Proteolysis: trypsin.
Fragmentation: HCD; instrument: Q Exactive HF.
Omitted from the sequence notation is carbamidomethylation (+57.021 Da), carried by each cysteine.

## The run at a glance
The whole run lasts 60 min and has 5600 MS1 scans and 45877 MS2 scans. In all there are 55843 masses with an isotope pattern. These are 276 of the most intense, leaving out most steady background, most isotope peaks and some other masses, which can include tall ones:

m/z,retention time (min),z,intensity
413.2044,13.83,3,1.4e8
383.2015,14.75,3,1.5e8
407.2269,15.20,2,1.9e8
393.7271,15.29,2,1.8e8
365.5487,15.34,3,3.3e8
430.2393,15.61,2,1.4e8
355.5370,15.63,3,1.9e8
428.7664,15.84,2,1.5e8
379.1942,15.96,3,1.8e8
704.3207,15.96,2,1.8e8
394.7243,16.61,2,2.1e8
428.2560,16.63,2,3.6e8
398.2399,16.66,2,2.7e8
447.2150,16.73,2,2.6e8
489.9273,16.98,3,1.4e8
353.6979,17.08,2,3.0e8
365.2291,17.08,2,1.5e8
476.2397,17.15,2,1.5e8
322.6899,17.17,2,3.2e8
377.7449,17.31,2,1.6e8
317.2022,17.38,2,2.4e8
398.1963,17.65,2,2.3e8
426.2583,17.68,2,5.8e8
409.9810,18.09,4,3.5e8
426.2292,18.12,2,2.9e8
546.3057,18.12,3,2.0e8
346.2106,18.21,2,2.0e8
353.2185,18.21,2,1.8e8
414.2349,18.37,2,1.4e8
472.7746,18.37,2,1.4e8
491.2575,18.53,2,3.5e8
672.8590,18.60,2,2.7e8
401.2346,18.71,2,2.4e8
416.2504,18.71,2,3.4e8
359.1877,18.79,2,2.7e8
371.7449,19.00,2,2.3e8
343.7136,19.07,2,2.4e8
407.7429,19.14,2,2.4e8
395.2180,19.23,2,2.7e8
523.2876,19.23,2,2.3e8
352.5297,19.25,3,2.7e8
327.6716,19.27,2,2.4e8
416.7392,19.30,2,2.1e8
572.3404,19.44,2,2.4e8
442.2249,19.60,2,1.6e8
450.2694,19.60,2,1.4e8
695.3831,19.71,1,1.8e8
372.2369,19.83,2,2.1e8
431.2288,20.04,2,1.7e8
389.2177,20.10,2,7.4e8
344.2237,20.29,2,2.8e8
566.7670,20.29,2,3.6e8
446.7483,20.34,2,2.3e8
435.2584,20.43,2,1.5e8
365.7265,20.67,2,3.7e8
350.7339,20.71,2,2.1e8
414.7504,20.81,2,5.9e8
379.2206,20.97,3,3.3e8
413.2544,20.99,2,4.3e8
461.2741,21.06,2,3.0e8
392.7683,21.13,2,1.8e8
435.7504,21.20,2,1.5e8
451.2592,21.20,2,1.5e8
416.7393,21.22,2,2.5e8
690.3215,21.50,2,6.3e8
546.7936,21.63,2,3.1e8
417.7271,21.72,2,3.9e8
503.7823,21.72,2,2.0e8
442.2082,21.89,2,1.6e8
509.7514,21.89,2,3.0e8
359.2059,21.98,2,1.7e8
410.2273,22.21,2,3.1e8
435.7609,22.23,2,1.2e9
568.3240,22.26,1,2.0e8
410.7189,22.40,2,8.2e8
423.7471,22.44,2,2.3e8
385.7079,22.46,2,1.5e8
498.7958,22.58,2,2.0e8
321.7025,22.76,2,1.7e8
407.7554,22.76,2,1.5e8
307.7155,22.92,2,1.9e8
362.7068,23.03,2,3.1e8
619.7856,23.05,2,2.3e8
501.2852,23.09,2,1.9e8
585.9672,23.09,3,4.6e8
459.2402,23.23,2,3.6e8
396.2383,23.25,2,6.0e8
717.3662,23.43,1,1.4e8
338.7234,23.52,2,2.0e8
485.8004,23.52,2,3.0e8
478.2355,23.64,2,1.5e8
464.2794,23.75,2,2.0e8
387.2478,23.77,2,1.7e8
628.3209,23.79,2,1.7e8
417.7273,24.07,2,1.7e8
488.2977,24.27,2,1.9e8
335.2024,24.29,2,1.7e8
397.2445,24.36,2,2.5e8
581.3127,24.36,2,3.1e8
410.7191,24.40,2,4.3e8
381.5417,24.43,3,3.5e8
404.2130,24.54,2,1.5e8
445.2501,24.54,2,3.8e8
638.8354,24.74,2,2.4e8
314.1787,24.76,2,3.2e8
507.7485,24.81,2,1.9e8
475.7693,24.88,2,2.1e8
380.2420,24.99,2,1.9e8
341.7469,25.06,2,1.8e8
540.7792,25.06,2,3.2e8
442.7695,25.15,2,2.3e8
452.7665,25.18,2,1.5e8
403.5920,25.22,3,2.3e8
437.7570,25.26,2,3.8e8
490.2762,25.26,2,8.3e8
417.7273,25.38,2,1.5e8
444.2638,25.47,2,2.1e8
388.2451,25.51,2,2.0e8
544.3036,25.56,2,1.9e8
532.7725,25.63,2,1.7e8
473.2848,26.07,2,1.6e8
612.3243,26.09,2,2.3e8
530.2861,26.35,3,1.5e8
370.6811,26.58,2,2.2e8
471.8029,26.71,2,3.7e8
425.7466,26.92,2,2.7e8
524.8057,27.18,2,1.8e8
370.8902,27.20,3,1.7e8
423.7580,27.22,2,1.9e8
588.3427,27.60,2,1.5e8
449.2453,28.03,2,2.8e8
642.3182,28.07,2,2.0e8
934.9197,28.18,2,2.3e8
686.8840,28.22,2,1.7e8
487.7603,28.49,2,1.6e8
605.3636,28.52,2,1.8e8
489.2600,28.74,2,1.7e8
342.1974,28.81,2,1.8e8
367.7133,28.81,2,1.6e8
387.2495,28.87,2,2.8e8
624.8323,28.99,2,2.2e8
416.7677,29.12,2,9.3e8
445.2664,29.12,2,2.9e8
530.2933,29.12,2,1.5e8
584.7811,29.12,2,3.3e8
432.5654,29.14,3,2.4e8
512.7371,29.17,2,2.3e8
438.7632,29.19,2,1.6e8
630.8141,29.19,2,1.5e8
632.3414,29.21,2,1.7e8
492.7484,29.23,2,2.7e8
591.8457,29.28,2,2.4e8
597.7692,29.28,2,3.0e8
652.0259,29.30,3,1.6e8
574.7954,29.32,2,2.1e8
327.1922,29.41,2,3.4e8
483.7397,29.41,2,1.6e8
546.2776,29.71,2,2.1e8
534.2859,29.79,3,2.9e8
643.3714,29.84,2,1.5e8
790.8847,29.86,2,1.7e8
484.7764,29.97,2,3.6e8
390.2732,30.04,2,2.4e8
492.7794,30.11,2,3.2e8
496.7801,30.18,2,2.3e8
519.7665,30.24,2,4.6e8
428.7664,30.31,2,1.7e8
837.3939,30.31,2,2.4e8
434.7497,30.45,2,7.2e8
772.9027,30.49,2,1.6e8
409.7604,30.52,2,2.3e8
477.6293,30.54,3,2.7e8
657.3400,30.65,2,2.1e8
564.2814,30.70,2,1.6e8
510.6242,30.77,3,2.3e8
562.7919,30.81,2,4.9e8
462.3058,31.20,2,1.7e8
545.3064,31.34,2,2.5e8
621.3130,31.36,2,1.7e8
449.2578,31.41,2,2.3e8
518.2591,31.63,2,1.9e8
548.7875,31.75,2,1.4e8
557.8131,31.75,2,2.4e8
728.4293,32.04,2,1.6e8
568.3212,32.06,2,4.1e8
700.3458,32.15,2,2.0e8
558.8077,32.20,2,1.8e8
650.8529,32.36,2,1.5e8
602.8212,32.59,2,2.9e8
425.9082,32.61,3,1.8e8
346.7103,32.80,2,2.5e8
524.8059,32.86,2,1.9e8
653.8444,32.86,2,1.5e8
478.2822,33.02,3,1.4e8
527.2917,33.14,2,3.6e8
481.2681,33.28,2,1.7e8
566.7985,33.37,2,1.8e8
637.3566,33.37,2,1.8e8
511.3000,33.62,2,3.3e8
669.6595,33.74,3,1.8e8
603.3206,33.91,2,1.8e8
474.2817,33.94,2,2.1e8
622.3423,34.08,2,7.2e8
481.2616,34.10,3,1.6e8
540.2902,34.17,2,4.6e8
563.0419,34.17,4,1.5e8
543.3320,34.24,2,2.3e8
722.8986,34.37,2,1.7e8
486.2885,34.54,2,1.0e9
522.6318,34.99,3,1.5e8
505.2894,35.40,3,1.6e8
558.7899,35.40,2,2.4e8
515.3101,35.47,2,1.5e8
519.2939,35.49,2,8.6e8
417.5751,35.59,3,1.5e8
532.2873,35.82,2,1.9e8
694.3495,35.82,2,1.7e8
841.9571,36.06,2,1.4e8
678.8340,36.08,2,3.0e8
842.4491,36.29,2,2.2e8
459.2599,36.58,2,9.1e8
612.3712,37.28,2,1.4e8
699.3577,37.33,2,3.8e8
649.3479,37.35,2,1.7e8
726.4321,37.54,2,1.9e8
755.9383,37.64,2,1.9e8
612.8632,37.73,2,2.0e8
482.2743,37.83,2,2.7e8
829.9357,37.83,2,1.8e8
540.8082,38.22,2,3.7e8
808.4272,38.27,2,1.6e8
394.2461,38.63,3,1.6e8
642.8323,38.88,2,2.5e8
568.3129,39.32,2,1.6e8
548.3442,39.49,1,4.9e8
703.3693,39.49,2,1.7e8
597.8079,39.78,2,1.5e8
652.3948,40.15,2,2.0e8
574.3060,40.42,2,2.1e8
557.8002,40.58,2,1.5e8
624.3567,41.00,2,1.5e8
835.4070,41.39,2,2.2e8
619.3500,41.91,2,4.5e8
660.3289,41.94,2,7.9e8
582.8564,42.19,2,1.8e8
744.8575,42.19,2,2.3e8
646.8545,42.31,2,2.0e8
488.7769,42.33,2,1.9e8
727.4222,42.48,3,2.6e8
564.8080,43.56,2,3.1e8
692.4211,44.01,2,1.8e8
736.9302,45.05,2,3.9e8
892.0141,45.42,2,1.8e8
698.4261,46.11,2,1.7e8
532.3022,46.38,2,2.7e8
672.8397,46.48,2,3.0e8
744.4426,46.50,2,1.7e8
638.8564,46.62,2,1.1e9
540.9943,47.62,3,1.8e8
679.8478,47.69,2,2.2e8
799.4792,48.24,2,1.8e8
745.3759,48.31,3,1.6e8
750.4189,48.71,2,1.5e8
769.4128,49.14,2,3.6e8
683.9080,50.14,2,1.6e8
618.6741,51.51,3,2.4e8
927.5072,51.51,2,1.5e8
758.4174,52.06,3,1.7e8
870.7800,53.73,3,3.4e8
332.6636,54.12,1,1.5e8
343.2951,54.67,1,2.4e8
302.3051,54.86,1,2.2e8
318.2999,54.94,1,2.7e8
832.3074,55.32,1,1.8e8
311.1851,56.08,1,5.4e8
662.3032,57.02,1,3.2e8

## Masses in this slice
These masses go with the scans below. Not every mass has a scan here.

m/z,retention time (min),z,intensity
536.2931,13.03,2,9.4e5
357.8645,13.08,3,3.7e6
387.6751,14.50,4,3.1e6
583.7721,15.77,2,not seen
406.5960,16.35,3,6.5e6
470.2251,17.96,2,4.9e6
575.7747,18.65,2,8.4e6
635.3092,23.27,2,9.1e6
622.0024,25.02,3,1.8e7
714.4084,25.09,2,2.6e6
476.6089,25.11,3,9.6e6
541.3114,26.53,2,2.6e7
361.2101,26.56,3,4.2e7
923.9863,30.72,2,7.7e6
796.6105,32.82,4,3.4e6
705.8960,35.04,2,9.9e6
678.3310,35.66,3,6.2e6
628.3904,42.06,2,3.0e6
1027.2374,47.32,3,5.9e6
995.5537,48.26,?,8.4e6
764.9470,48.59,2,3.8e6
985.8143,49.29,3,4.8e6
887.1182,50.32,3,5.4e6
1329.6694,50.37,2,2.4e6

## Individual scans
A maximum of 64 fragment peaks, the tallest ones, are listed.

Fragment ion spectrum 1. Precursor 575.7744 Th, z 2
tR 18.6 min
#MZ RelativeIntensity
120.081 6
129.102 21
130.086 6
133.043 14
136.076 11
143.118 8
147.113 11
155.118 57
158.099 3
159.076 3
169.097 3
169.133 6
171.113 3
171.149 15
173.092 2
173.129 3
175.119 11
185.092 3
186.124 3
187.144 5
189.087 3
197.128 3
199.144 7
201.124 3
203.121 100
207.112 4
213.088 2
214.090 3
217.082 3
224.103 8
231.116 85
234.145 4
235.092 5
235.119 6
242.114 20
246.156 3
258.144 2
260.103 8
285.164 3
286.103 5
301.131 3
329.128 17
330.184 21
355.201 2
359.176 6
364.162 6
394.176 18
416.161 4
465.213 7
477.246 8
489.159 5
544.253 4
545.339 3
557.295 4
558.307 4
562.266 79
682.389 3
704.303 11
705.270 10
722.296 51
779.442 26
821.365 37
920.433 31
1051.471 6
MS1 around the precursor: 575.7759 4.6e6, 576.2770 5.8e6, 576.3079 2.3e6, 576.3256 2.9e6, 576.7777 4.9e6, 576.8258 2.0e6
Peak assignments: 147.11 (y1 +K), 234.15 (y2 +S), 394.18 (y3 +C), 465.21 (y4 +A), 562.27 (y5 +P), 722.30 (y6 +C), 821.37 (y7 +V), 920.43 (y8 +V), 1051.47 (y9 +M), 231.12 (b2 +VM), 330.18 (b3 +V), 129.10 (y1-18), 130.09 (y1-17), 544.25 (y5-18), 705.27 (y6-17), 203.12 (a2), 169.10 (PA internal), 171.15 (VV-28 internal), 199.14 (VV internal), 329.13 (CPA internal), 359.18 (VVC internal), 416.16 (PACS internal), 489.16 (CPAC internal), 133.04 (imm C(cam))
What it could be:
  VMVVCPACSK (confidence 99%)

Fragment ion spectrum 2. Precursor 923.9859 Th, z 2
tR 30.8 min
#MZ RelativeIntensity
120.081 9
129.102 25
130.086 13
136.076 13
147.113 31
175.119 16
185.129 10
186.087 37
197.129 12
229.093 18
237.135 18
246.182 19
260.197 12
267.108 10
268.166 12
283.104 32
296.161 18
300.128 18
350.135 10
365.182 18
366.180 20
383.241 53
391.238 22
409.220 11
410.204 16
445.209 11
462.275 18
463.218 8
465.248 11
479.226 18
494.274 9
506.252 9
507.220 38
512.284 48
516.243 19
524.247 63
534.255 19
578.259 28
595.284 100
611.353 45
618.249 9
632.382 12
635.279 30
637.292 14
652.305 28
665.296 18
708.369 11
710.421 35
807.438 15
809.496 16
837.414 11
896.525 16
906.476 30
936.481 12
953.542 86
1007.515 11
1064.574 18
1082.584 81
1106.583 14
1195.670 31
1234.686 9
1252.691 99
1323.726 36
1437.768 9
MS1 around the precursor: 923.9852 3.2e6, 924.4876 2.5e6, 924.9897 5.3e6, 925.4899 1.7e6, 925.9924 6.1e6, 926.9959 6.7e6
Peak assignments: 147.11 (y1 +K), 246.18 (y2 +V), 383.24 (y3 +H), 512.28 (y4 +E), 611.35 (y5 +V), 710.42 (y6 +V), 809.50 (y7 +V), 896.53 (y8 +S), 953.54 (y9 +G), 1082.58 (y10 +E), 1195.67 (y11 +L), 1252.69 (y12 +G), 1323.73 (y13 +A), 1437.77 (y14 +N), 296.16 (b3 +[Gln->pyro-Glu]-QIA), 410.20 (b4 +N), 524.25 (b5 +N), 595.28 (b6 +A), 652.31 (b7 +G), 129.10 (y1-18), 130.09 (y1-17), 494.27 (y4-18), 1064.57 (y10-18), 1234.69 (y12-18), 507.22 (b5-17), 578.26 (b6-17), 635.28 (b7-17), 197.13 (a2), 268.17 (a3), 185.13 (IA internal), 186.09 (AN internal), 229.09 (NN internal), 237.14 (HV internal), 267.11 (EH internal), 300.13 (ANN internal), 366.18 (VEH internal), 465.25 (VVEH internal)
What it could be:
  [Gln->pyro-Glu]-QIANNAGLEGSVVVEHVK (confidence 99%)

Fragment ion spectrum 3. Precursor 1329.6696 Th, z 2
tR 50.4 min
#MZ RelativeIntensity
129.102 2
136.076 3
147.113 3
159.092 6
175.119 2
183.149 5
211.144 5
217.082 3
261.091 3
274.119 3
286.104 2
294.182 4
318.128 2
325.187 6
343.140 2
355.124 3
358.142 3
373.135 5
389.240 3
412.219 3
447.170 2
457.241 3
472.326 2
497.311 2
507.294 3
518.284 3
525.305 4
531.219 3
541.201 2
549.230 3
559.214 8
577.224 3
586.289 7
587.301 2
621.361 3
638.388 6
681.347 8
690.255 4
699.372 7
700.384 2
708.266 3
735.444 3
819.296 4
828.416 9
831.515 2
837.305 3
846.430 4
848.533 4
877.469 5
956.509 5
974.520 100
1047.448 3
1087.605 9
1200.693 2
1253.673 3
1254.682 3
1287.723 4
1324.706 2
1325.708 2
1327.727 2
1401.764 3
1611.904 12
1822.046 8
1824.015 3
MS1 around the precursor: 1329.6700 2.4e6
Peak assignments: 147.11 (y1 +K), 389.24 (y3 +LE), 518.28 (y4 +E), 681.35 (y5 +Y), 877.47 (y7 +PV), 974.52 (y8 +P), 1087.61 (y9 +L), 1200.69 (y10 +L), 1287.72 (y11 +S), 1401.76 (y12 +N), 1611.90 (y14 +PL), 1822.05 (y16 +PL), 217.08 (b2 +DT), 577.22 (b5 +SSW), 708.27 (b6 +M), 837.31 (b7 +E), 1047.45 (b9 +PL), 129.10 (y1-18), 956.51 (y8-18), 286.10 (b3-18), 373.14 (b4-18), 559.21 (b5-18), 690.26 (b6-18), 819.30 (b7-18), 549.23 (a5), 183.15 (PL-28 internal), 211.14 (PL internal), 261.09 (ME internal), 274.12 (SW internal), 294.18 (PPV internal), 318.13 (WM internal), 325.19 (PLN internal), 358.14 (MEP internal), 412.22 (PLNS internal), 447.17 (WME internal), 525.31 (PLNSL internal), 586.29 (PPVYE internal), 638.39 (PLNSLL internal), 699.37 (PPVYEL internal), 136.08 (imm Y), 159.09 (imm W)
What it could be:
  DTSSWMEPLPLNSLLPPVYELEK (confidence 99%)

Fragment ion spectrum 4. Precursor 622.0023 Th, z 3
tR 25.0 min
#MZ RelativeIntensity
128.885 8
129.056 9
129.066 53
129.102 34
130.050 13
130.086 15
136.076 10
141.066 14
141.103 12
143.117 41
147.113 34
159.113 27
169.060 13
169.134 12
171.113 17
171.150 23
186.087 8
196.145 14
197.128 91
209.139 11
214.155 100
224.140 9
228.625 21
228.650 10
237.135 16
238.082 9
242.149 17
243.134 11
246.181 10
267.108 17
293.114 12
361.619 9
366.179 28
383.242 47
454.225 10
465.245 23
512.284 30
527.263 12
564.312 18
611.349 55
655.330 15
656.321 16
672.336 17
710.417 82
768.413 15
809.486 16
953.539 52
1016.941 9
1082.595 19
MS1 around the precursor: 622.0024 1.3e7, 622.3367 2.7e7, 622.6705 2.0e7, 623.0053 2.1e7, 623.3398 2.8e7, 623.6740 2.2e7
Relative to scan 2, this peptide measures about 17.03 Da heavier. Shared peaks include scan 2's y1, y2, y3, y4, y5, y6, y7 and y9.
Peak assignments: 147.11 (y1 +K), 246.18 (y2 +V), 383.24 (y3 +H), 512.28 (y4 +E), 611.35 (y5 +V), 710.42 (y6 +V), 809.49 (y7 +V), 953.54 (y9 +GS), 242.15 (b2 +QI), 129.10 (y1-18), 130.09 (y1-17), 224.14 (b2-18), 214.16 (a2), 129.07 (AG internal), 143.12 (GL-28 internal), 171.11 (GL internal), 186.09 (AN internal), 209.14 (HV-28 internal), 237.14 (HV internal), 243.13 (LE internal), 267.11 (EH internal), 366.18 (VEH internal), 465.25 (VVEH internal)
What it could be:
  QIANNAGLEGSVVVEHVK (confidence 99%)

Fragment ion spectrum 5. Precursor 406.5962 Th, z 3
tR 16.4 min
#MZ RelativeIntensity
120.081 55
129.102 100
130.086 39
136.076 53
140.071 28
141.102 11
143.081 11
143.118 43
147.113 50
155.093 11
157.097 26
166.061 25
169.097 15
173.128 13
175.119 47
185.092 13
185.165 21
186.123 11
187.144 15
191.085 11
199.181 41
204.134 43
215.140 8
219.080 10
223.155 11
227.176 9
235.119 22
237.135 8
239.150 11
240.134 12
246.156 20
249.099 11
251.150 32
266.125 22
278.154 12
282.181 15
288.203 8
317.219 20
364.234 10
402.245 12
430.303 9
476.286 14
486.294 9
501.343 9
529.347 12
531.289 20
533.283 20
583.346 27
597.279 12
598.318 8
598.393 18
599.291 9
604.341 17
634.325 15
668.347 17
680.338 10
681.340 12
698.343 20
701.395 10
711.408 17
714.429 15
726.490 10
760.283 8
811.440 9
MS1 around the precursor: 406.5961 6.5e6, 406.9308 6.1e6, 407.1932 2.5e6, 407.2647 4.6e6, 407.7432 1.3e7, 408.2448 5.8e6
Peak assignments: 147.11 (y1 +K), 204.13 (y2 +G), 317.22 (y3 +L), 430.30 (y4 +L), 501.34 (y5 +A), 598.39 (y6 +P), 726.49 (y7 +K), 227.18 (b2 +IL), 364.23 (b3 +H), 129.10 (y1-18), 130.09 (y1-17), 186.12 (y2-18), 199.18 (a2), 282.18 (PAL internal)
What it could be:
  ILHQKPALLGK (confidence 99%)

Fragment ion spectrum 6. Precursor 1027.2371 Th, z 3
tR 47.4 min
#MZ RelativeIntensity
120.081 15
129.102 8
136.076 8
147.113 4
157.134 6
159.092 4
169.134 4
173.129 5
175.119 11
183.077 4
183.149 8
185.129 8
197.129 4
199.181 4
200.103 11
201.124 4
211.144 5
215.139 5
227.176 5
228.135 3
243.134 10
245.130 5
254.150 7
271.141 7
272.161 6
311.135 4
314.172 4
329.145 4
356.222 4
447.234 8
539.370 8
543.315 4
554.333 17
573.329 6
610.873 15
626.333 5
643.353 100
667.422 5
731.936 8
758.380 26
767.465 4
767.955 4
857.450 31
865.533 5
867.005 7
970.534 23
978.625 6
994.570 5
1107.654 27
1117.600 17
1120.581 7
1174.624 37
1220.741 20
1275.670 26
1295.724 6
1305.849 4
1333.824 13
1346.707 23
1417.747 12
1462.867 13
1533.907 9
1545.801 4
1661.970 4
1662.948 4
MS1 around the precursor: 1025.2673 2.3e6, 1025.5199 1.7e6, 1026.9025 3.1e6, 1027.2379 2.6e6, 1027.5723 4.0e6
Peak assignments: 175.12 (y1 +R), 447.23 (y4 +SNA), 643.35 (y6 +PV), 758.38 (y7 +D), 857.45 (y8 +V), 970.53 (y9 +I), 1117.60 (y10 +F), 1174.62 (y11 +G), 1275.67 (y12 +T), 1346.71 (y13 +A), 1417.75 (y14 +A), 1545.80 (y15 +Q), 539.37 (b5), 865.53 (b9), 1107.65 (b11 +LE), 554.33 (b11^2), 1220.74 (b12 +L), 610.87 (b12^2), 1333.82 (b13 +L), 667.42 (b13^2), 1462.87 (b14 +E), 731.94 (b14^2), 1533.91 (b15 +A), 767.47 (b15^2), 1661.97 (b16 +Q), 867.01 (b17^2 +A), 626.33 (y6-17), 157.13 (AL-28 internal), 169.13 (PV-28 internal), 185.13 (AL internal), 197.13 (PV internal), 199.18 (LL-28 internal), 200.10 (AQ internal), 215.14 (LE-28 internal), 227.18 (LL internal), 243.13 (LE internal), 271.14 (AQA internal), 311.14 (EAQ-18 internal), 314.17 (ALE internal), 329.15 (EAQ internal), 356.22 (LEL internal), 120.08 (imm F)
What it could be:
  IGLVRPGTALELLEAQAATGFIVDPVSNAR via the M+1 peak (confidence 98%)

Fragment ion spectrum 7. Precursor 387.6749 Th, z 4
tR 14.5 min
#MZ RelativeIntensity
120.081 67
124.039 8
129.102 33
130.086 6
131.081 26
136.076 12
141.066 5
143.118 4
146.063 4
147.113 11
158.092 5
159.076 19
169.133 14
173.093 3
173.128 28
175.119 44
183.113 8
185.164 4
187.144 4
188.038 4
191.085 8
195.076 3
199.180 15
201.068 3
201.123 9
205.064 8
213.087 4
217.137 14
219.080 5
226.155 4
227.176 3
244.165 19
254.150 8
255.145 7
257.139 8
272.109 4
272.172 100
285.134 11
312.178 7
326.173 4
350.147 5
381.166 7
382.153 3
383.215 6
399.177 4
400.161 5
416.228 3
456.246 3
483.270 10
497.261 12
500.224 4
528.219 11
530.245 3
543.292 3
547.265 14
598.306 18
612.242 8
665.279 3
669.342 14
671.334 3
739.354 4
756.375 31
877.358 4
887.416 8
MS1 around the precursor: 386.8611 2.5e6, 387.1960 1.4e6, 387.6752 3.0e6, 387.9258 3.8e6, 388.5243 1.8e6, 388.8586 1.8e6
Peak assignments: 175.12 (y1 +R), 272.17 (y2 +P), 285.13 (b2 +HF), 399.18 (b3 +N), 528.22 (b4 +E), 665.28 (b5 +H), 877.36 (b7 +PD), 158.09 (y1-17), 255.15 (y2-17), 381.17 (b3-18), 382.15 (b3-17), 191.09 (b3-18^2), 257.14 (a2), 500.22 (a4), 350.15 (HPD internal), 400.16 (DHF internal), 612.24 (PDHFD internal), 120.08 (imm F)
What it could be:
  HFNEHPDHFDPR (confidence 99%)

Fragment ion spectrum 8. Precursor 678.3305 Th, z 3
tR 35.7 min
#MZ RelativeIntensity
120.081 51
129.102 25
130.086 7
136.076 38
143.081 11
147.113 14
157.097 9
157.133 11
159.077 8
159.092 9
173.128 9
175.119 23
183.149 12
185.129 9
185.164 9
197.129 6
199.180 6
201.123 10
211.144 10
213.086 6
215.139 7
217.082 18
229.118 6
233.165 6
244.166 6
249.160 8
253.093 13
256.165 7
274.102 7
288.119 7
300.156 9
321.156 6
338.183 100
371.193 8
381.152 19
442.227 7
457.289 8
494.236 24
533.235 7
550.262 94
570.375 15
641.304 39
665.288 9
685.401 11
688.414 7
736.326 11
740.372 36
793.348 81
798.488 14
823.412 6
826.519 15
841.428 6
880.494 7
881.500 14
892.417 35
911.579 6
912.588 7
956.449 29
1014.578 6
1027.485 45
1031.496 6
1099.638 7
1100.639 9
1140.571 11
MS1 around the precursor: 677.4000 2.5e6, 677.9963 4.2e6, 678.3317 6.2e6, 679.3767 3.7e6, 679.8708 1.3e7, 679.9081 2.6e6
Peak assignments: 175.12 (y1 +R), 338.18 (y2 +Y), 550.26 (y4 +PD), 665.29 (y5 +D), 736.33 (y6 +A), 793.35 (y7 +G), 892.42 (y8 +V), 253.09 (b2 +DH), 381.15 (b3 +Q), 494.24 (b4 +L), 641.30 (b5 +F), 321.16 (b5^2), 740.37 (b6 +V), 841.43 (b7 +T), 956.45 (b8 +D), 1027.49 (b9 +A), 1140.57 (b10 +L), 533.24 (y4-17), 823.41 (b7-18), 129.10 (VG-28 internal), 157.10 (VG internal), 157.13 (AL-28 internal), 173.13 (VT-28 internal), 185.13 (AL internal), 201.12 (VT internal), 213.09 (DP internal), 217.08 (TD internal), 288.12 (TDA internal), 300.16 (DAL internal), 120.08 (imm F), 136.08 (imm Y)
What it could be:
  DHQLFVTDALVGADPDYR via the M+1 peak (confidence 99%)

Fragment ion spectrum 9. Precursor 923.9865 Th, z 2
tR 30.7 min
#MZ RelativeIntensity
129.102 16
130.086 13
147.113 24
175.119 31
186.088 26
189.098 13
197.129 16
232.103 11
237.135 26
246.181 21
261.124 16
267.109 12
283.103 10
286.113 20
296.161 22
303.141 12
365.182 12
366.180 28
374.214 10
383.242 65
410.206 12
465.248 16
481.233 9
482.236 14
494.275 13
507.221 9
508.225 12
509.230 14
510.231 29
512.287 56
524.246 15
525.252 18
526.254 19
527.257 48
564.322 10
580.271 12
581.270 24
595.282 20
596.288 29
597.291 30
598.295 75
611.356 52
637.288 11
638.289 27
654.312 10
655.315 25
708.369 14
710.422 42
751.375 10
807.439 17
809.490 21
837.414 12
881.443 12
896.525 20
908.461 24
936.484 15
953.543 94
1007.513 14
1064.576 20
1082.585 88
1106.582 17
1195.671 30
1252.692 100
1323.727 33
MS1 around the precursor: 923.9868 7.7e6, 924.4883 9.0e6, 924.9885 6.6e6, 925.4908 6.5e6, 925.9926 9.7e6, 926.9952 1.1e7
The same precursor as scan 2 and at about the same time. The peaks in common include scan 2's y6, y7, y8, y9, y10, y11, y12 and y13.
Peak assignments: 147.11 (y1 +K), 246.18 (y2 +V), 383.24 (y3 +H), 512.29 (y4 +E), 611.36 (y5 +V), 710.42 (y6 +V), 809.49 (y7 +V), 896.53 (y8 +S), 953.54 (y9 +G), 1082.59 (y10 +E), 1195.67 (y11 +L), 1252.69 (y12 +G), 1323.73 (y13 +A), 296.16 (b3 +[Gln->pyro-Glu]-QIA), 410.21 (b4 +N), 524.25 (b5 +N), 595.28 (b6 +A), 129.10 (y1-18), 130.09 (y1-17), 494.28 (y4-18), 1064.58 (y10-18), 507.22 (b5-17), 197.13 (a2), 186.09 (AN internal), 237.14 (HV internal), 267.11 (EH internal), 366.18 (VEH internal), 465.25 (VVEH internal)
What it could be:
  [Gln->pyro-Glu]-QIANNAGLEGSVVVEHVK (confidence 99%)

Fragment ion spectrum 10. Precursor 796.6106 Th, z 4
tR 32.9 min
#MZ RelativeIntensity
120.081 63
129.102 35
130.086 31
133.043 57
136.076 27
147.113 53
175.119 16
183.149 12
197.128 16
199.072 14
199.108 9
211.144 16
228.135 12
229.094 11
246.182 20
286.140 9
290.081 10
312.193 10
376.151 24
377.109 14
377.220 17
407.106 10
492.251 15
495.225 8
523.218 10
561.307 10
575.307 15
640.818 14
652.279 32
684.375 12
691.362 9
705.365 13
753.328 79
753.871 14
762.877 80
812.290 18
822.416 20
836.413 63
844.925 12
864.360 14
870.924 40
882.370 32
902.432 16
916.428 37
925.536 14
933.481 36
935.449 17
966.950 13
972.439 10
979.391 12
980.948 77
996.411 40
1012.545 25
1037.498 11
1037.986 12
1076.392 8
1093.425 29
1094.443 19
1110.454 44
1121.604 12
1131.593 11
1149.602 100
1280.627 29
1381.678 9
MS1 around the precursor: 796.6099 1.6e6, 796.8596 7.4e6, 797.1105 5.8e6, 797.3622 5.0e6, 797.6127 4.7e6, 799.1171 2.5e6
Peak assignments: 147.11 (y1 +K), 246.18 (y2 +V), 377.22 (y3 +M), 492.25 (y4 +D), 652.28 (y5 +C), 753.33 (y6 +T), 882.37 (y7 +E), 996.41 (y8 +N), 1110.45 (y9 +N), 684.38 (b6), 1012.55 (b9 +IQS), 1149.60 (b10 +H), 575.31 (b10^2), 705.37 (b12^2 +PY), 762.88 (b13^2 +D), 836.41 (b14^2 +F), 916.43 (b15^2 +C), 980.95 (b16^2 +E), 1037.50 (b17^2 +L), 129.10 (y1-18), 130.09 (y1-17), 864.36 (y7-18), 979.39 (y8-17), 1093.43 (y9-17), 1131.59 (b10-18), 753.87 (b13-18^2), 972.44 (b16-17^2), 1121.60 (a10), 228.14 (LN internal), 229.09 (NN internal), 290.08 (CE internal), 376.15 (PYD internal), 407.11 (CDM internal), 523.22 (PYDF internal), 812.29 (PYDFCE internal), 120.08 (imm F), 133.04 (imm C(cam)), 136.08 (imm Y)
What it could be:
  EGLRVEIQSHPYDFCELNNETCDMVK (confidence 99%)

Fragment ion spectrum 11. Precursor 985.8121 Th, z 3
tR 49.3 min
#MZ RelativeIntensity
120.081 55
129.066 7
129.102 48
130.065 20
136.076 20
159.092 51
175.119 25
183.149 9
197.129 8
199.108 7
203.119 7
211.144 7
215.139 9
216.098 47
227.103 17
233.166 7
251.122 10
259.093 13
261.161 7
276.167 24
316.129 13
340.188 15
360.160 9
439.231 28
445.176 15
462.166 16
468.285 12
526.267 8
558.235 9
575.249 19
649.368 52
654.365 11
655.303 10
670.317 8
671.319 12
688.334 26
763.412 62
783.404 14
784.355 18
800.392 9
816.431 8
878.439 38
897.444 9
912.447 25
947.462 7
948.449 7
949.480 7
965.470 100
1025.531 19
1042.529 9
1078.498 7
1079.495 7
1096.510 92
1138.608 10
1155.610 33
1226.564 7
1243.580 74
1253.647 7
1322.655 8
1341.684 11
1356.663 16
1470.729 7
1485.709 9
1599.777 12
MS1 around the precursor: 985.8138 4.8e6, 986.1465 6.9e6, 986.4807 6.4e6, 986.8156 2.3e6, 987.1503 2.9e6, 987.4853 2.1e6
Peak assignments: 175.12 (y1 +R), 276.17 (y2 +T), 439.23 (y3 +Y), 649.37 (y5 +PI), 763.41 (y6 +N), 878.44 (y7 +D), 965.47 (y8 +S), 1096.51 (y9 +M), 1243.58 (y10 +F), 1356.66 (y11 +L), 1485.71 (y12 +E), 216.10 (b2 +TN), 462.17 (b4 +MD), 575.25 (b5 +L), 688.33 (b6 +L), 816.43 (b7 +K), 1042.53 (b9 +PE), 1155.61 (b10 +I), 1341.68 (b11 +W), 1470.73 (b12 +E), 1599.78 (b13 +E), 800.39 (b13^2), 947.46 (y8-18), 948.45 (y8-17), 1078.50 (y9-18), 1079.50 (y9-17), 1226.56 (y10-17), 670.32 (b6-18), 183.15 (PI-28 internal), 199.11 (PE-28 internal), 211.14 (PI internal), 227.10 (PE internal), 233.17 (LF-28 internal), 259.09 (EE internal), 261.16 (LF internal), 316.13 (WE internal), 340.19 (PEI internal), 360.16 (MDL internal), 445.18 (WEE internal), 468.29 (LKPE internal), 526.27 (PEIW internal), 784.36 (PEIWEE internal), 120.08 (imm F), 136.08 (imm Y), 159.09 (imm W)
What it could be:
  TNMDLLKPEIWEELFMSDNPIYTR (confidence 99%)

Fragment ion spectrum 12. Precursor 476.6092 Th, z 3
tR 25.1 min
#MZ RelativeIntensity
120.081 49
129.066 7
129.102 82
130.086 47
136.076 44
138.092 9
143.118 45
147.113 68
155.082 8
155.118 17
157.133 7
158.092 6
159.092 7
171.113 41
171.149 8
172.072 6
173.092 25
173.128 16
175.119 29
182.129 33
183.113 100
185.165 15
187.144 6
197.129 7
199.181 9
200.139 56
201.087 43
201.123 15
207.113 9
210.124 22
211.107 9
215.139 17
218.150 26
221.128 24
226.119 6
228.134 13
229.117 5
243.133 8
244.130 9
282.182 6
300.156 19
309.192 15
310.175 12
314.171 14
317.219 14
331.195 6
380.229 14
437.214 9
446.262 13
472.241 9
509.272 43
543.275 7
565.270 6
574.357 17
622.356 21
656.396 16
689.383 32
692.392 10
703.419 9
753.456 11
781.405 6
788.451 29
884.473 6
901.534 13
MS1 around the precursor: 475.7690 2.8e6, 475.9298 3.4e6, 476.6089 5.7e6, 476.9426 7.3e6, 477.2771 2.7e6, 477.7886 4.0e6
Peak assignments: 147.11 (y1 +K), 218.15 (y2 +A), 317.22 (y3 +V), 446.26 (y4 +E), 574.36 (y5 +K), 689.38 (y6 +D), 788.45 (y7 +V), 901.53 (y8 +L), 228.13 (b2 +QV), 129.10 (y1-18), 130.09 (y1-17), 201.12 (y2-17), 210.12 (b2-18), 211.11 (b2-17), 309.19 (b3-18), 310.18 (b3-17), 380.23 (b4-18), 509.27 (b5-18), 622.36 (b6-18), 200.14 (a2), 300.16 (VAE internal), 314.17 (AEL internal), 472.24 (VDKE internal)
What it could be:
  QVVAELVDKEVAK (confidence 99%)

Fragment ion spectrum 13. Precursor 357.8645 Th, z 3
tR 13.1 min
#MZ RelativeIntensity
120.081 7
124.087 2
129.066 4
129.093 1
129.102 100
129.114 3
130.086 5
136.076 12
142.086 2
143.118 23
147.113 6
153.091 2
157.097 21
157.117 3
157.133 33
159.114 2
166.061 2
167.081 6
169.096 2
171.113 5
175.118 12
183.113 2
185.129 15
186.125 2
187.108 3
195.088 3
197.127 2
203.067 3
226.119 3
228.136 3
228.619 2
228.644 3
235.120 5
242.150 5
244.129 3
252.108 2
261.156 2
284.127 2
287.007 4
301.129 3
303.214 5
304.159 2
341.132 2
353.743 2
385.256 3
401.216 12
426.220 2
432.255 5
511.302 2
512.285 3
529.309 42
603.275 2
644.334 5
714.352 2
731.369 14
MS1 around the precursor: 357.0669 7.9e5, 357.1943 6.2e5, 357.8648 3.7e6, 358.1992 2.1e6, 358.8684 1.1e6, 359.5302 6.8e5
Peak assignments: 147.11 (y1 +K), 303.21 (y2 +R), 432.26 (y3 +E), 529.31 (y4 +P), 644.33 (y5 +D), 731.37 (y6 +S), 185.13 (b2 +LA), 242.15 (b3 +G), 129.10 (y1-18), 130.09 (y1-17), 511.30 (y4-18), 512.29 (y4-17), 157.13 (a2), 226.12 (GVS-18 internal), 228.14 (AGV internal), 244.13 (GVS internal), 129.11 (imm R)
What it could be:
  LAGVSDPERK (confidence 99%)

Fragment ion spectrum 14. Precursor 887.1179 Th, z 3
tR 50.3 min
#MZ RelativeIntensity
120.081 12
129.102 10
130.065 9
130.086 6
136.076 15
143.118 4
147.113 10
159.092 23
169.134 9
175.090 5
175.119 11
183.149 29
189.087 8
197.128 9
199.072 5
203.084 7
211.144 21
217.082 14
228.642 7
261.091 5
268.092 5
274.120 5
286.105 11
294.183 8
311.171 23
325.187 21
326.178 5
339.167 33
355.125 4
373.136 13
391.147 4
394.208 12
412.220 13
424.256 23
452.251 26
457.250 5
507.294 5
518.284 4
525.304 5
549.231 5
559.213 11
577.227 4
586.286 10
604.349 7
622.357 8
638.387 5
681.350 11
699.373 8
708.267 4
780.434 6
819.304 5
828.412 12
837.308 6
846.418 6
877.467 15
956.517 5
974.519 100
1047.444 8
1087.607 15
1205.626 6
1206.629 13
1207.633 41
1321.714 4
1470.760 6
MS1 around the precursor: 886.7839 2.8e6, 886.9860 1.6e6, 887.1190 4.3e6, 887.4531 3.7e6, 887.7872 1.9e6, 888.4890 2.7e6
Peak assignments: 147.11 (y1 +K), 518.28 (y4 +ELE), 681.35 (y5 +Y), 877.47 (y7 +PV), 974.52 (y8 +P), 1087.61 (y9 +L), 217.08 (b2 +DT), 391.15 (b4 +SS), 577.23 (b5 +W), 708.27 (b6 +M), 837.31 (b7 +E), 1047.44 (b9 +PL), 129.10 (y1-18), 130.09 (y1-17), 956.52 (y8-18), 199.07 (b2-18), 286.11 (b3-18), 373.14 (b4-18), 559.21 (b5-18), 819.30 (b7-18), 189.09 (a2), 549.23 (a5), 294.18 (PPV internal), 325.19 (PLN internal), 412.22 (PLNS internal), 525.30 (PLNSL internal), 586.29 (PPVYE internal), 622.36 (PLPLNS internal), 638.39 (PLNSLL internal), 699.37 (PPVYEL internal), 136.08 (imm Y), 159.09 (imm W)
What it could be:
  DTSSWMEPLPLNSLLPPVYELEK via the M+1 peak (confidence 98%)

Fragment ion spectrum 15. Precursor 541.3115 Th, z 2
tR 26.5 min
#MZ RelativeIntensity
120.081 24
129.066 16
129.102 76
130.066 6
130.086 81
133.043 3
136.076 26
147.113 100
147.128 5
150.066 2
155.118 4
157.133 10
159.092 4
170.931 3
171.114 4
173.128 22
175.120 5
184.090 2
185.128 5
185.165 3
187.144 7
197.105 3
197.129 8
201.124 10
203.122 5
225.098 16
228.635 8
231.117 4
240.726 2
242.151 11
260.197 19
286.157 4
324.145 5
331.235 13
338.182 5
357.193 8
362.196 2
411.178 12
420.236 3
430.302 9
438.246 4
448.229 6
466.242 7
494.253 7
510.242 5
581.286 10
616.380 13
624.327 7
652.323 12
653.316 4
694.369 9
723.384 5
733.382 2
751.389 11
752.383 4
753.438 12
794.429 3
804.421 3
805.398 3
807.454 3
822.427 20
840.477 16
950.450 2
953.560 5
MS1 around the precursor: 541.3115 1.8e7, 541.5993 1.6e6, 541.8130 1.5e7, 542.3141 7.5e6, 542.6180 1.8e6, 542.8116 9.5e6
Peak assignments: 147.11 (y1 +K), 260.20 (y2 +I), 331.24 (y3 +A), 430.30 (y4 +V), 616.38 (y5 +W), 753.44 (y6 +H), 840.48 (y7 +S), 953.56 (y8 +L), 129.07 (b2 +GA), 242.15 (b3 +L), 466.24 (b5 +SH), 652.32 (b6 +W), 751.39 (b7 +V), 822.43 (b8 +A), 129.10 (y1-18), 130.09 (y1-17), 448.23 (b5-18), 733.38 (b7-18), 804.42 (b8-18), 438.25 (a5), 624.33 (a6), 794.43 (a8), 157.13 (AL-28 internal), 171.11 (VA internal), 173.13 (LS-28 internal), 185.13 (AL internal), 197.11 (SH-28 internal), 201.12 (LS internal), 225.10 (SH internal), 286.16 (WV internal), 324.15 (HW internal), 338.18 (LSH internal), 357.19 (WVA internal), 411.18 (SHW internal), 494.25 (HWVA internal), 510.24 (SHWV internal), 159.09 (imm W)
What it could be:
  GALSHWVAIK (confidence 99%)

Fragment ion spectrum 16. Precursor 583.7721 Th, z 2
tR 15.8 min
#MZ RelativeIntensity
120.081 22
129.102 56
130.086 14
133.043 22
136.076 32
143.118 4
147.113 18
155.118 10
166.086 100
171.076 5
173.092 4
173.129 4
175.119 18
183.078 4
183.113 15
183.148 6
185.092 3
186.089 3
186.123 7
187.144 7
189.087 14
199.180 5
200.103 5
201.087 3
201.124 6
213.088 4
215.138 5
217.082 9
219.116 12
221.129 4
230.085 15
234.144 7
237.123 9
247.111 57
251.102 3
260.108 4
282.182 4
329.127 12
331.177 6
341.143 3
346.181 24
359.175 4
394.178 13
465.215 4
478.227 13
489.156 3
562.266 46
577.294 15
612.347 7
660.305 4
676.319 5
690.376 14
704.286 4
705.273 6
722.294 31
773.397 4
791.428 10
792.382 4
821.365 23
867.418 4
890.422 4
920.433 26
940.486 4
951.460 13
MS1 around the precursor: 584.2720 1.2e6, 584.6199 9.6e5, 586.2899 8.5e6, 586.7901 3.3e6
Compared with scan 1, the neutral mass is about 16.00 Da heavier. The peaks in common include that scan's y1, y2, y3, y4, y5, y6, y7 and y8. Moved by the same mass: scan 1's b2 to 247.11, b3 to 346.18.
Peak assignments: 147.11 (y1 +K), 234.14 (y2 +S), 394.18 (y3 +C), 465.22 (y4 +A), 562.27 (y5 +P), 722.29 (y6 +C), 821.37 (y7 +V), 920.43 (y8 +V), 247.11 (b2 +VM[Oxidation]), 346.18 (b3 +V), 129.10 (y1-18), 130.09 (y1-17), 704.29 (y6-18), 705.27 (y6-17), 183.11 (b2-64), 282.18 (b3-64), 219.12 (a2), 329.13 (CPA internal), 359.18 (VVC internal), 489.16 (CPAC internal), 133.04 (imm C(cam))
What it could be:
  VM[Oxidation]VVCPACSK (confidence 99%)

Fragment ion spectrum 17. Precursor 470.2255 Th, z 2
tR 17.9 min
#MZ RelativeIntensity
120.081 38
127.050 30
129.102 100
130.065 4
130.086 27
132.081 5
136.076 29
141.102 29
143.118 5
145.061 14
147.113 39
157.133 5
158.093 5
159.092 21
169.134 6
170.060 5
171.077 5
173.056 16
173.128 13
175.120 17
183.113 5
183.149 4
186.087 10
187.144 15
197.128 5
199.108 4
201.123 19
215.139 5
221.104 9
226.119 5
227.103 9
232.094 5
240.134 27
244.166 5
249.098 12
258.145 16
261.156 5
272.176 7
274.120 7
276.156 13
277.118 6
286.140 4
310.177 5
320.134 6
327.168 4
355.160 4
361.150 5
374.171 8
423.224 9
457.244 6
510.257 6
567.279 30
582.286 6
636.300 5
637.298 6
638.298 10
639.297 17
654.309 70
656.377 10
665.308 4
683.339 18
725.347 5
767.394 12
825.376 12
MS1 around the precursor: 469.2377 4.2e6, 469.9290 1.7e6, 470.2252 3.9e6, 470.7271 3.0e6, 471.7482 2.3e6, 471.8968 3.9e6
Peak assignments: 147.11 (y1 +K), 276.16 (y2 +E), 423.22 (y3 +F), 510.26 (y4 +S), 567.28 (y5 +G), 654.31 (y6 +S), 767.39 (y7 +L), 173.06 (b2 +GD), 286.14 (b3 +L), 129.10 (y1-18), 130.09 (y1-17), 636.30 (y6-18), 355.16 (b4-18), 145.06 (a2), 258.15 (a3), 232.09 (SGS internal), 120.08 (imm F)
What it could be:
  GDLSGSFEK (confidence 99%)

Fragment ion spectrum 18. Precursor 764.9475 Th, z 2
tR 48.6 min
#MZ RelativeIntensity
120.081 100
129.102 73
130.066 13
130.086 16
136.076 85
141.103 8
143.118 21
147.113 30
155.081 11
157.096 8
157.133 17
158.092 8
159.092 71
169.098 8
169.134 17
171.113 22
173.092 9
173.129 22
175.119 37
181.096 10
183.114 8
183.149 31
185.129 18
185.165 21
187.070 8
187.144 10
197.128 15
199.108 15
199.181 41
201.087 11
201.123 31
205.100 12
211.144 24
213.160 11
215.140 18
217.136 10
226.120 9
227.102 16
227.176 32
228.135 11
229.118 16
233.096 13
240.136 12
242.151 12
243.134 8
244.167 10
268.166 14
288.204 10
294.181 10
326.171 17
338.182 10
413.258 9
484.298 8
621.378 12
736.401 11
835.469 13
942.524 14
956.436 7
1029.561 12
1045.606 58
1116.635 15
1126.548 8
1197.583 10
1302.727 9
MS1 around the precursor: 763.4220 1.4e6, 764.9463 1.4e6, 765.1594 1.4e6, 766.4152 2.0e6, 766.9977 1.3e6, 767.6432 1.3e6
Peak assignments: 175.12 (y1 +R), 288.20 (y2 +L), 621.38 (y5 +AVY), 736.40 (y6 +D), 835.47 (y7 +V), 1045.61 (y9 +PL), 1116.64 (y10 +A), 1302.73 (y11 +W), 227.18 (b2 +LL), 413.26 (b3 +W), 484.30 (b4 +A), 158.09 (y1-17), 199.18 (a2), 136.08 (imm Y), 159.09 (imm W)
What it could be:
  LLWAPLVDAVYLR (confidence 99%)

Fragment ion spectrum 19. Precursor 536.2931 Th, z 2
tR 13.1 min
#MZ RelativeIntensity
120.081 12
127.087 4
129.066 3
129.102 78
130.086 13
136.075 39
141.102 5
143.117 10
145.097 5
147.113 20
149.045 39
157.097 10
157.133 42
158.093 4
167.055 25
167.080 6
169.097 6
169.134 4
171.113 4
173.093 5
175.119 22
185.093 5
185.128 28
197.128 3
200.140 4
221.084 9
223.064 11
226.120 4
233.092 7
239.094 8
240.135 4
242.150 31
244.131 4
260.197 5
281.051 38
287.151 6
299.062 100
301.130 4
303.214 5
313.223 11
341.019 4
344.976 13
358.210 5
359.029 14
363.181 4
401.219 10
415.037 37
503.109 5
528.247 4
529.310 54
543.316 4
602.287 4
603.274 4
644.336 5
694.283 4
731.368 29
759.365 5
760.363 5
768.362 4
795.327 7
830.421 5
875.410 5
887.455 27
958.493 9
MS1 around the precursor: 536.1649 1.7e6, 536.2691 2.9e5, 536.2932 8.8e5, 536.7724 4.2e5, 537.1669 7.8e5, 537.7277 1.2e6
The same neutral mass as scan 13, in a different charge state and at about the same time. Shared peaks include scan 13's b2, b3, y1, y2, y4, y5 and y6.
Peak assignments: 147.11 (y1 +K), 303.21 (y2 +R), 529.31 (y4 +PE), 644.34 (y5 +D), 731.37 (y6 +S), 887.46 (y8 +GV), 958.49 (y9 +A), 185.13 (b2 +LA), 242.15 (b3 +G), 129.10 (y1-18), 130.09 (y1-17), 157.13 (a2), 226.12 (GVS-18 internal), 244.13 (GVS internal)
What it could be:
  LAGVSDPERK (confidence 99%)

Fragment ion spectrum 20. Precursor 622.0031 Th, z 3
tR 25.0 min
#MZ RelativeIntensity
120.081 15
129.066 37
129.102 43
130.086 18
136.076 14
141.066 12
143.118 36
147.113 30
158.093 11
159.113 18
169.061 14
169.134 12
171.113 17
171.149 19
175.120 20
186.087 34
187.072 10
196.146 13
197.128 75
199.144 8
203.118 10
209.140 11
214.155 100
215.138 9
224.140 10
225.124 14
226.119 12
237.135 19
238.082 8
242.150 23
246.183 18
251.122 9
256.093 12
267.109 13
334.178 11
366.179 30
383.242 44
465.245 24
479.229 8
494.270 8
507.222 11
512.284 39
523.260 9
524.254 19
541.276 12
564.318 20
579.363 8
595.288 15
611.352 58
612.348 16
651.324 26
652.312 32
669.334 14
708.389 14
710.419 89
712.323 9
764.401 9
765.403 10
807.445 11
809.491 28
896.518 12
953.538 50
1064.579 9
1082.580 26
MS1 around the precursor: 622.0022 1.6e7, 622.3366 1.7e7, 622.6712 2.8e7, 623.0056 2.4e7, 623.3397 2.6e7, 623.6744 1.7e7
The same precursor as scan 4 and at about the same time. Recurring here: scan 4's y1, y2, y3, y4, y5, y6, y7 and y9.
Peak assignments: 147.11 (y1 +K), 246.18 (y2 +V), 383.24 (y3 +H), 512.28 (y4 +E), 611.35 (y5 +V), 710.42 (y6 +V), 809.49 (y7 +V), 896.52 (y8 +S), 953.54 (y9 +G), 1082.58 (y10 +E), 242.15 (b2 +QI), 541.28 (b5 +ANN), 669.33 (b7 +AG), 129.10 (y1-18), 130.09 (y1-17), 494.27 (y4-18), 1064.58 (y10-18), 224.14 (b2-18), 225.12 (b2-17), 523.26 (b5-18), 524.25 (b5-17), 595.29 (b6-17), 651.32 (b7-18), 652.31 (b7-17), 764.40 (b8-18), 765.40 (b8-17), 214.16 (a2), 129.07 (AG internal), 143.12 (GL-28 internal), 158.09 (AN-28 internal), 169.06 (EG-18 internal), 171.11 (GL internal), 171.15 (VV-28 internal), 186.09 (AN internal), 187.07 (EG internal), 199.14 (VV internal), 209.14 (HV-28 internal), 237.14 (HV internal), 267.11 (EH internal), 366.18 (VEH internal), 465.25 (VVEH internal)
What it could be:
  QIANNAGLEGSVVVEHVK (confidence 99%)

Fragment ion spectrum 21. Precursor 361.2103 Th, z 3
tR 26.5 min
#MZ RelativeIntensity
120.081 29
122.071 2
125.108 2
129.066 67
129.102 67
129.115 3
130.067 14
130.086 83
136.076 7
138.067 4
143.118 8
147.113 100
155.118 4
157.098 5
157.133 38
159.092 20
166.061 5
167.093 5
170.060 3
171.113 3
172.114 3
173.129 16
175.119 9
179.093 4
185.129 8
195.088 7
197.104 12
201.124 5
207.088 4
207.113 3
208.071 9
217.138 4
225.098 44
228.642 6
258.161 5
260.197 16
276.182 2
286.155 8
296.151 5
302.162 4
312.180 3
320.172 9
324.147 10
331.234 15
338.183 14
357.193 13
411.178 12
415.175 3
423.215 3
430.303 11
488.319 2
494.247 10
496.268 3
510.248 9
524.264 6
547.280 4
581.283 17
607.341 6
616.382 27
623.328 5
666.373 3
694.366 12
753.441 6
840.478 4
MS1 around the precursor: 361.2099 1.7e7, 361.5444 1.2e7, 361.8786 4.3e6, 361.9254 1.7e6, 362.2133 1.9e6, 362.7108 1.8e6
Same neutral mass as scan 15, at another charge and at about the same time. Shared peaks include that scan's b2, y1, y2, y3, y4, y5, y6 and y7.
Peak assignments: 147.11 (y1 +K), 260.20 (y2 +I), 331.23 (y3 +A), 430.30 (y4 +V), 616.38 (y5 +W), 753.44 (y6 +H), 840.48 (y7 +S), 129.07 (b2 +GA), 129.10 (y1-18), 130.09 (y1-17), 143.12 (VA-28 internal), 157.13 (AL-28 internal), 171.11 (VA internal), 173.13 (LS-28 internal), 185.13 (AL internal), 197.10 (SH-28 internal), 201.12 (LS internal), 207.09 (SH-18 internal), 225.10 (SH internal), 258.16 (WV-28 internal), 286.16 (WV internal), 296.15 (HW-28 internal), 320.17 (LSH-18 internal), 324.15 (HW internal), 338.18 (LSH internal), 357.19 (WVA internal), 411.18 (SHW internal), 423.22 (HWV internal), 510.25 (SHWV internal), 524.26 (LSHW internal), 159.09 (imm W)
What it could be:
  GALSHWVAIK (confidence 99%)

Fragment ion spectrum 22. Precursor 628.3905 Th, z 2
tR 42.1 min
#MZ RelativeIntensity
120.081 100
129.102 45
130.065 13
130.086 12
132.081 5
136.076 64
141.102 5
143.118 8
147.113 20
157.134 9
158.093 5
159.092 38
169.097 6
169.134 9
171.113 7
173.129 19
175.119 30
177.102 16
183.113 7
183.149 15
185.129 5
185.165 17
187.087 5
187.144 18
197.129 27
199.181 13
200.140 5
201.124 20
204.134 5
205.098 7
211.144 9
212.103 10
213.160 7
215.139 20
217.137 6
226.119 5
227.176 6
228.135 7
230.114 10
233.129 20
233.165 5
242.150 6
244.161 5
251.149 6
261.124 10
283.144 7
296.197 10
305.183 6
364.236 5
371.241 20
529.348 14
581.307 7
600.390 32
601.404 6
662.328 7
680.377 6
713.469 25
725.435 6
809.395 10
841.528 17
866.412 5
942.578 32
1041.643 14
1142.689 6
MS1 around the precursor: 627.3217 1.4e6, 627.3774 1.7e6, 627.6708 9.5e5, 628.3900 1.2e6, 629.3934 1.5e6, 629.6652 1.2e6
Peak assignments: 175.12 (y1 +R), 529.35 (y5), 600.39 (y6 +A), 713.47 (y7 +I), 841.53 (y8 +Q), 942.58 (y9 +T), 1041.64 (y10 +V), 1142.69 (y11 +T), 215.14 (b2 +IT), 158.09 (y1-17), 197.13 (b2-18), 296.20 (b3-18), 187.14 (a2), 242.15 (IAG internal)
What it could be:
  ITVTQIAGILAR (confidence 99%)

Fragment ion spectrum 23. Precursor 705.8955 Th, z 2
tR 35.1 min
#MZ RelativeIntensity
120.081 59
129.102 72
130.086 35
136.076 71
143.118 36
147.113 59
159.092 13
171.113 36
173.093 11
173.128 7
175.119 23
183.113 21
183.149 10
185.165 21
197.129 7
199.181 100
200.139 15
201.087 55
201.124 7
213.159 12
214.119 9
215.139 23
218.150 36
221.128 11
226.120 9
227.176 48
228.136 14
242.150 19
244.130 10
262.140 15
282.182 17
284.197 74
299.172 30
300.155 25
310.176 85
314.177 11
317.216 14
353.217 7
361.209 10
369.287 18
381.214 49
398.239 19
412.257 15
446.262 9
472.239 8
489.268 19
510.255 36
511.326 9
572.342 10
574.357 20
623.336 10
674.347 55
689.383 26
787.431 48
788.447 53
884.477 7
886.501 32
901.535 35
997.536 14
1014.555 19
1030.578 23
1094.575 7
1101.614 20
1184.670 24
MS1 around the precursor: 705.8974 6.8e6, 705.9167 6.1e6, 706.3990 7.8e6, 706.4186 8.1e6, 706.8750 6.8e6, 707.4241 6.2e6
Compared with scan 12, the neutral mass is about 17.03 Da lighter. Shared peaks include that scan's y1, y2, y3, y4, y5, y6, y7 and y8.
Peak assignments: 147.11 (y1 +K), 218.15 (y2 +A), 317.22 (y3 +V), 446.26 (y4 +E), 574.36 (y5 +K), 689.38 (y6 +D), 788.45 (y7 +V), 901.54 (y8 +L), 1030.58 (y9 +E), 1101.61 (y10 +A), 310.18 (b3 +[Gln->pyro-Glu]-QVV), 381.21 (b4 +A), 510.26 (b5 +E), 623.34 (b6 +L), 1094.58 (b10), 129.10 (y1-18), 130.09 (y1-17), 200.14 (y2-18), 201.12 (y2-17), 183.11 (a2), 282.18 (a3), 353.22 (a4), 300.16 (VAE internal), 472.24 (VDKE internal)
What it could be:
  [Gln->pyro-Glu]-QVVAELVDKEVAK (confidence 99%)
Likely also present: ILGLQVIGQGAVDK (2+, m/z 705.92): 227.18 (b2), 262.14 (y2), 284.20 (b3), 361.21 (y3), 489.27 (y5), 674.35 (y7), 787.43 (y8), 886.50 (y9), 1014.56 (y10), 1184.67 (y12)

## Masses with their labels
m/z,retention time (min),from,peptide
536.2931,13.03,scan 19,LAGVSDPERK
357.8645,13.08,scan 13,LAGVSDPERK
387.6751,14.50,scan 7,HFNEHPDHFDPR
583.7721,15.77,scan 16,VM[Oxidation]VVCPACSK
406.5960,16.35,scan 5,ILHQKPALLGK
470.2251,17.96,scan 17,GDLSGSFEK
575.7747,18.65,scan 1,VMVVCPACSK
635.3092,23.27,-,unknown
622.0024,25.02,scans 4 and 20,QIANNAGLEGSVVVEHVK
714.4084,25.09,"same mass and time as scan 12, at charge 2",QVVAELVDKEVAK
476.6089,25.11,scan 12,QVVAELVDKEVAK
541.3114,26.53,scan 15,GALSHWVAIK
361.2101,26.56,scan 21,GALSHWVAIK
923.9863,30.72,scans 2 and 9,[Gln->pyro-Glu]-QIANNAGLEGSVVVEHVK
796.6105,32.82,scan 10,EGLRVEIQSHPYDFCELNNETCDMVK
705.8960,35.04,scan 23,[Gln->pyro-Glu]-QVVAELVDKEVAK
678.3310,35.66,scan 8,DHQLFVTDALVGADPDYR via the M+1 peak
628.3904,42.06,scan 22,ITVTQIAGILAR
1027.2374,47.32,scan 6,IGLVRPGTALELLEAQAATGFIVDPVSNAR via the M+1 peak
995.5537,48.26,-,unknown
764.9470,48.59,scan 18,LLWAPLVDAVYLR
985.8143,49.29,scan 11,TNMDLLKPEIWEELFMSDNPIYTR
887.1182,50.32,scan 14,DTSSWMEPLPLNSLLPPVYELEK via the M+1 peak
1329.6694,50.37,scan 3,DTSSWMEPLPLNSLLPPVYELEK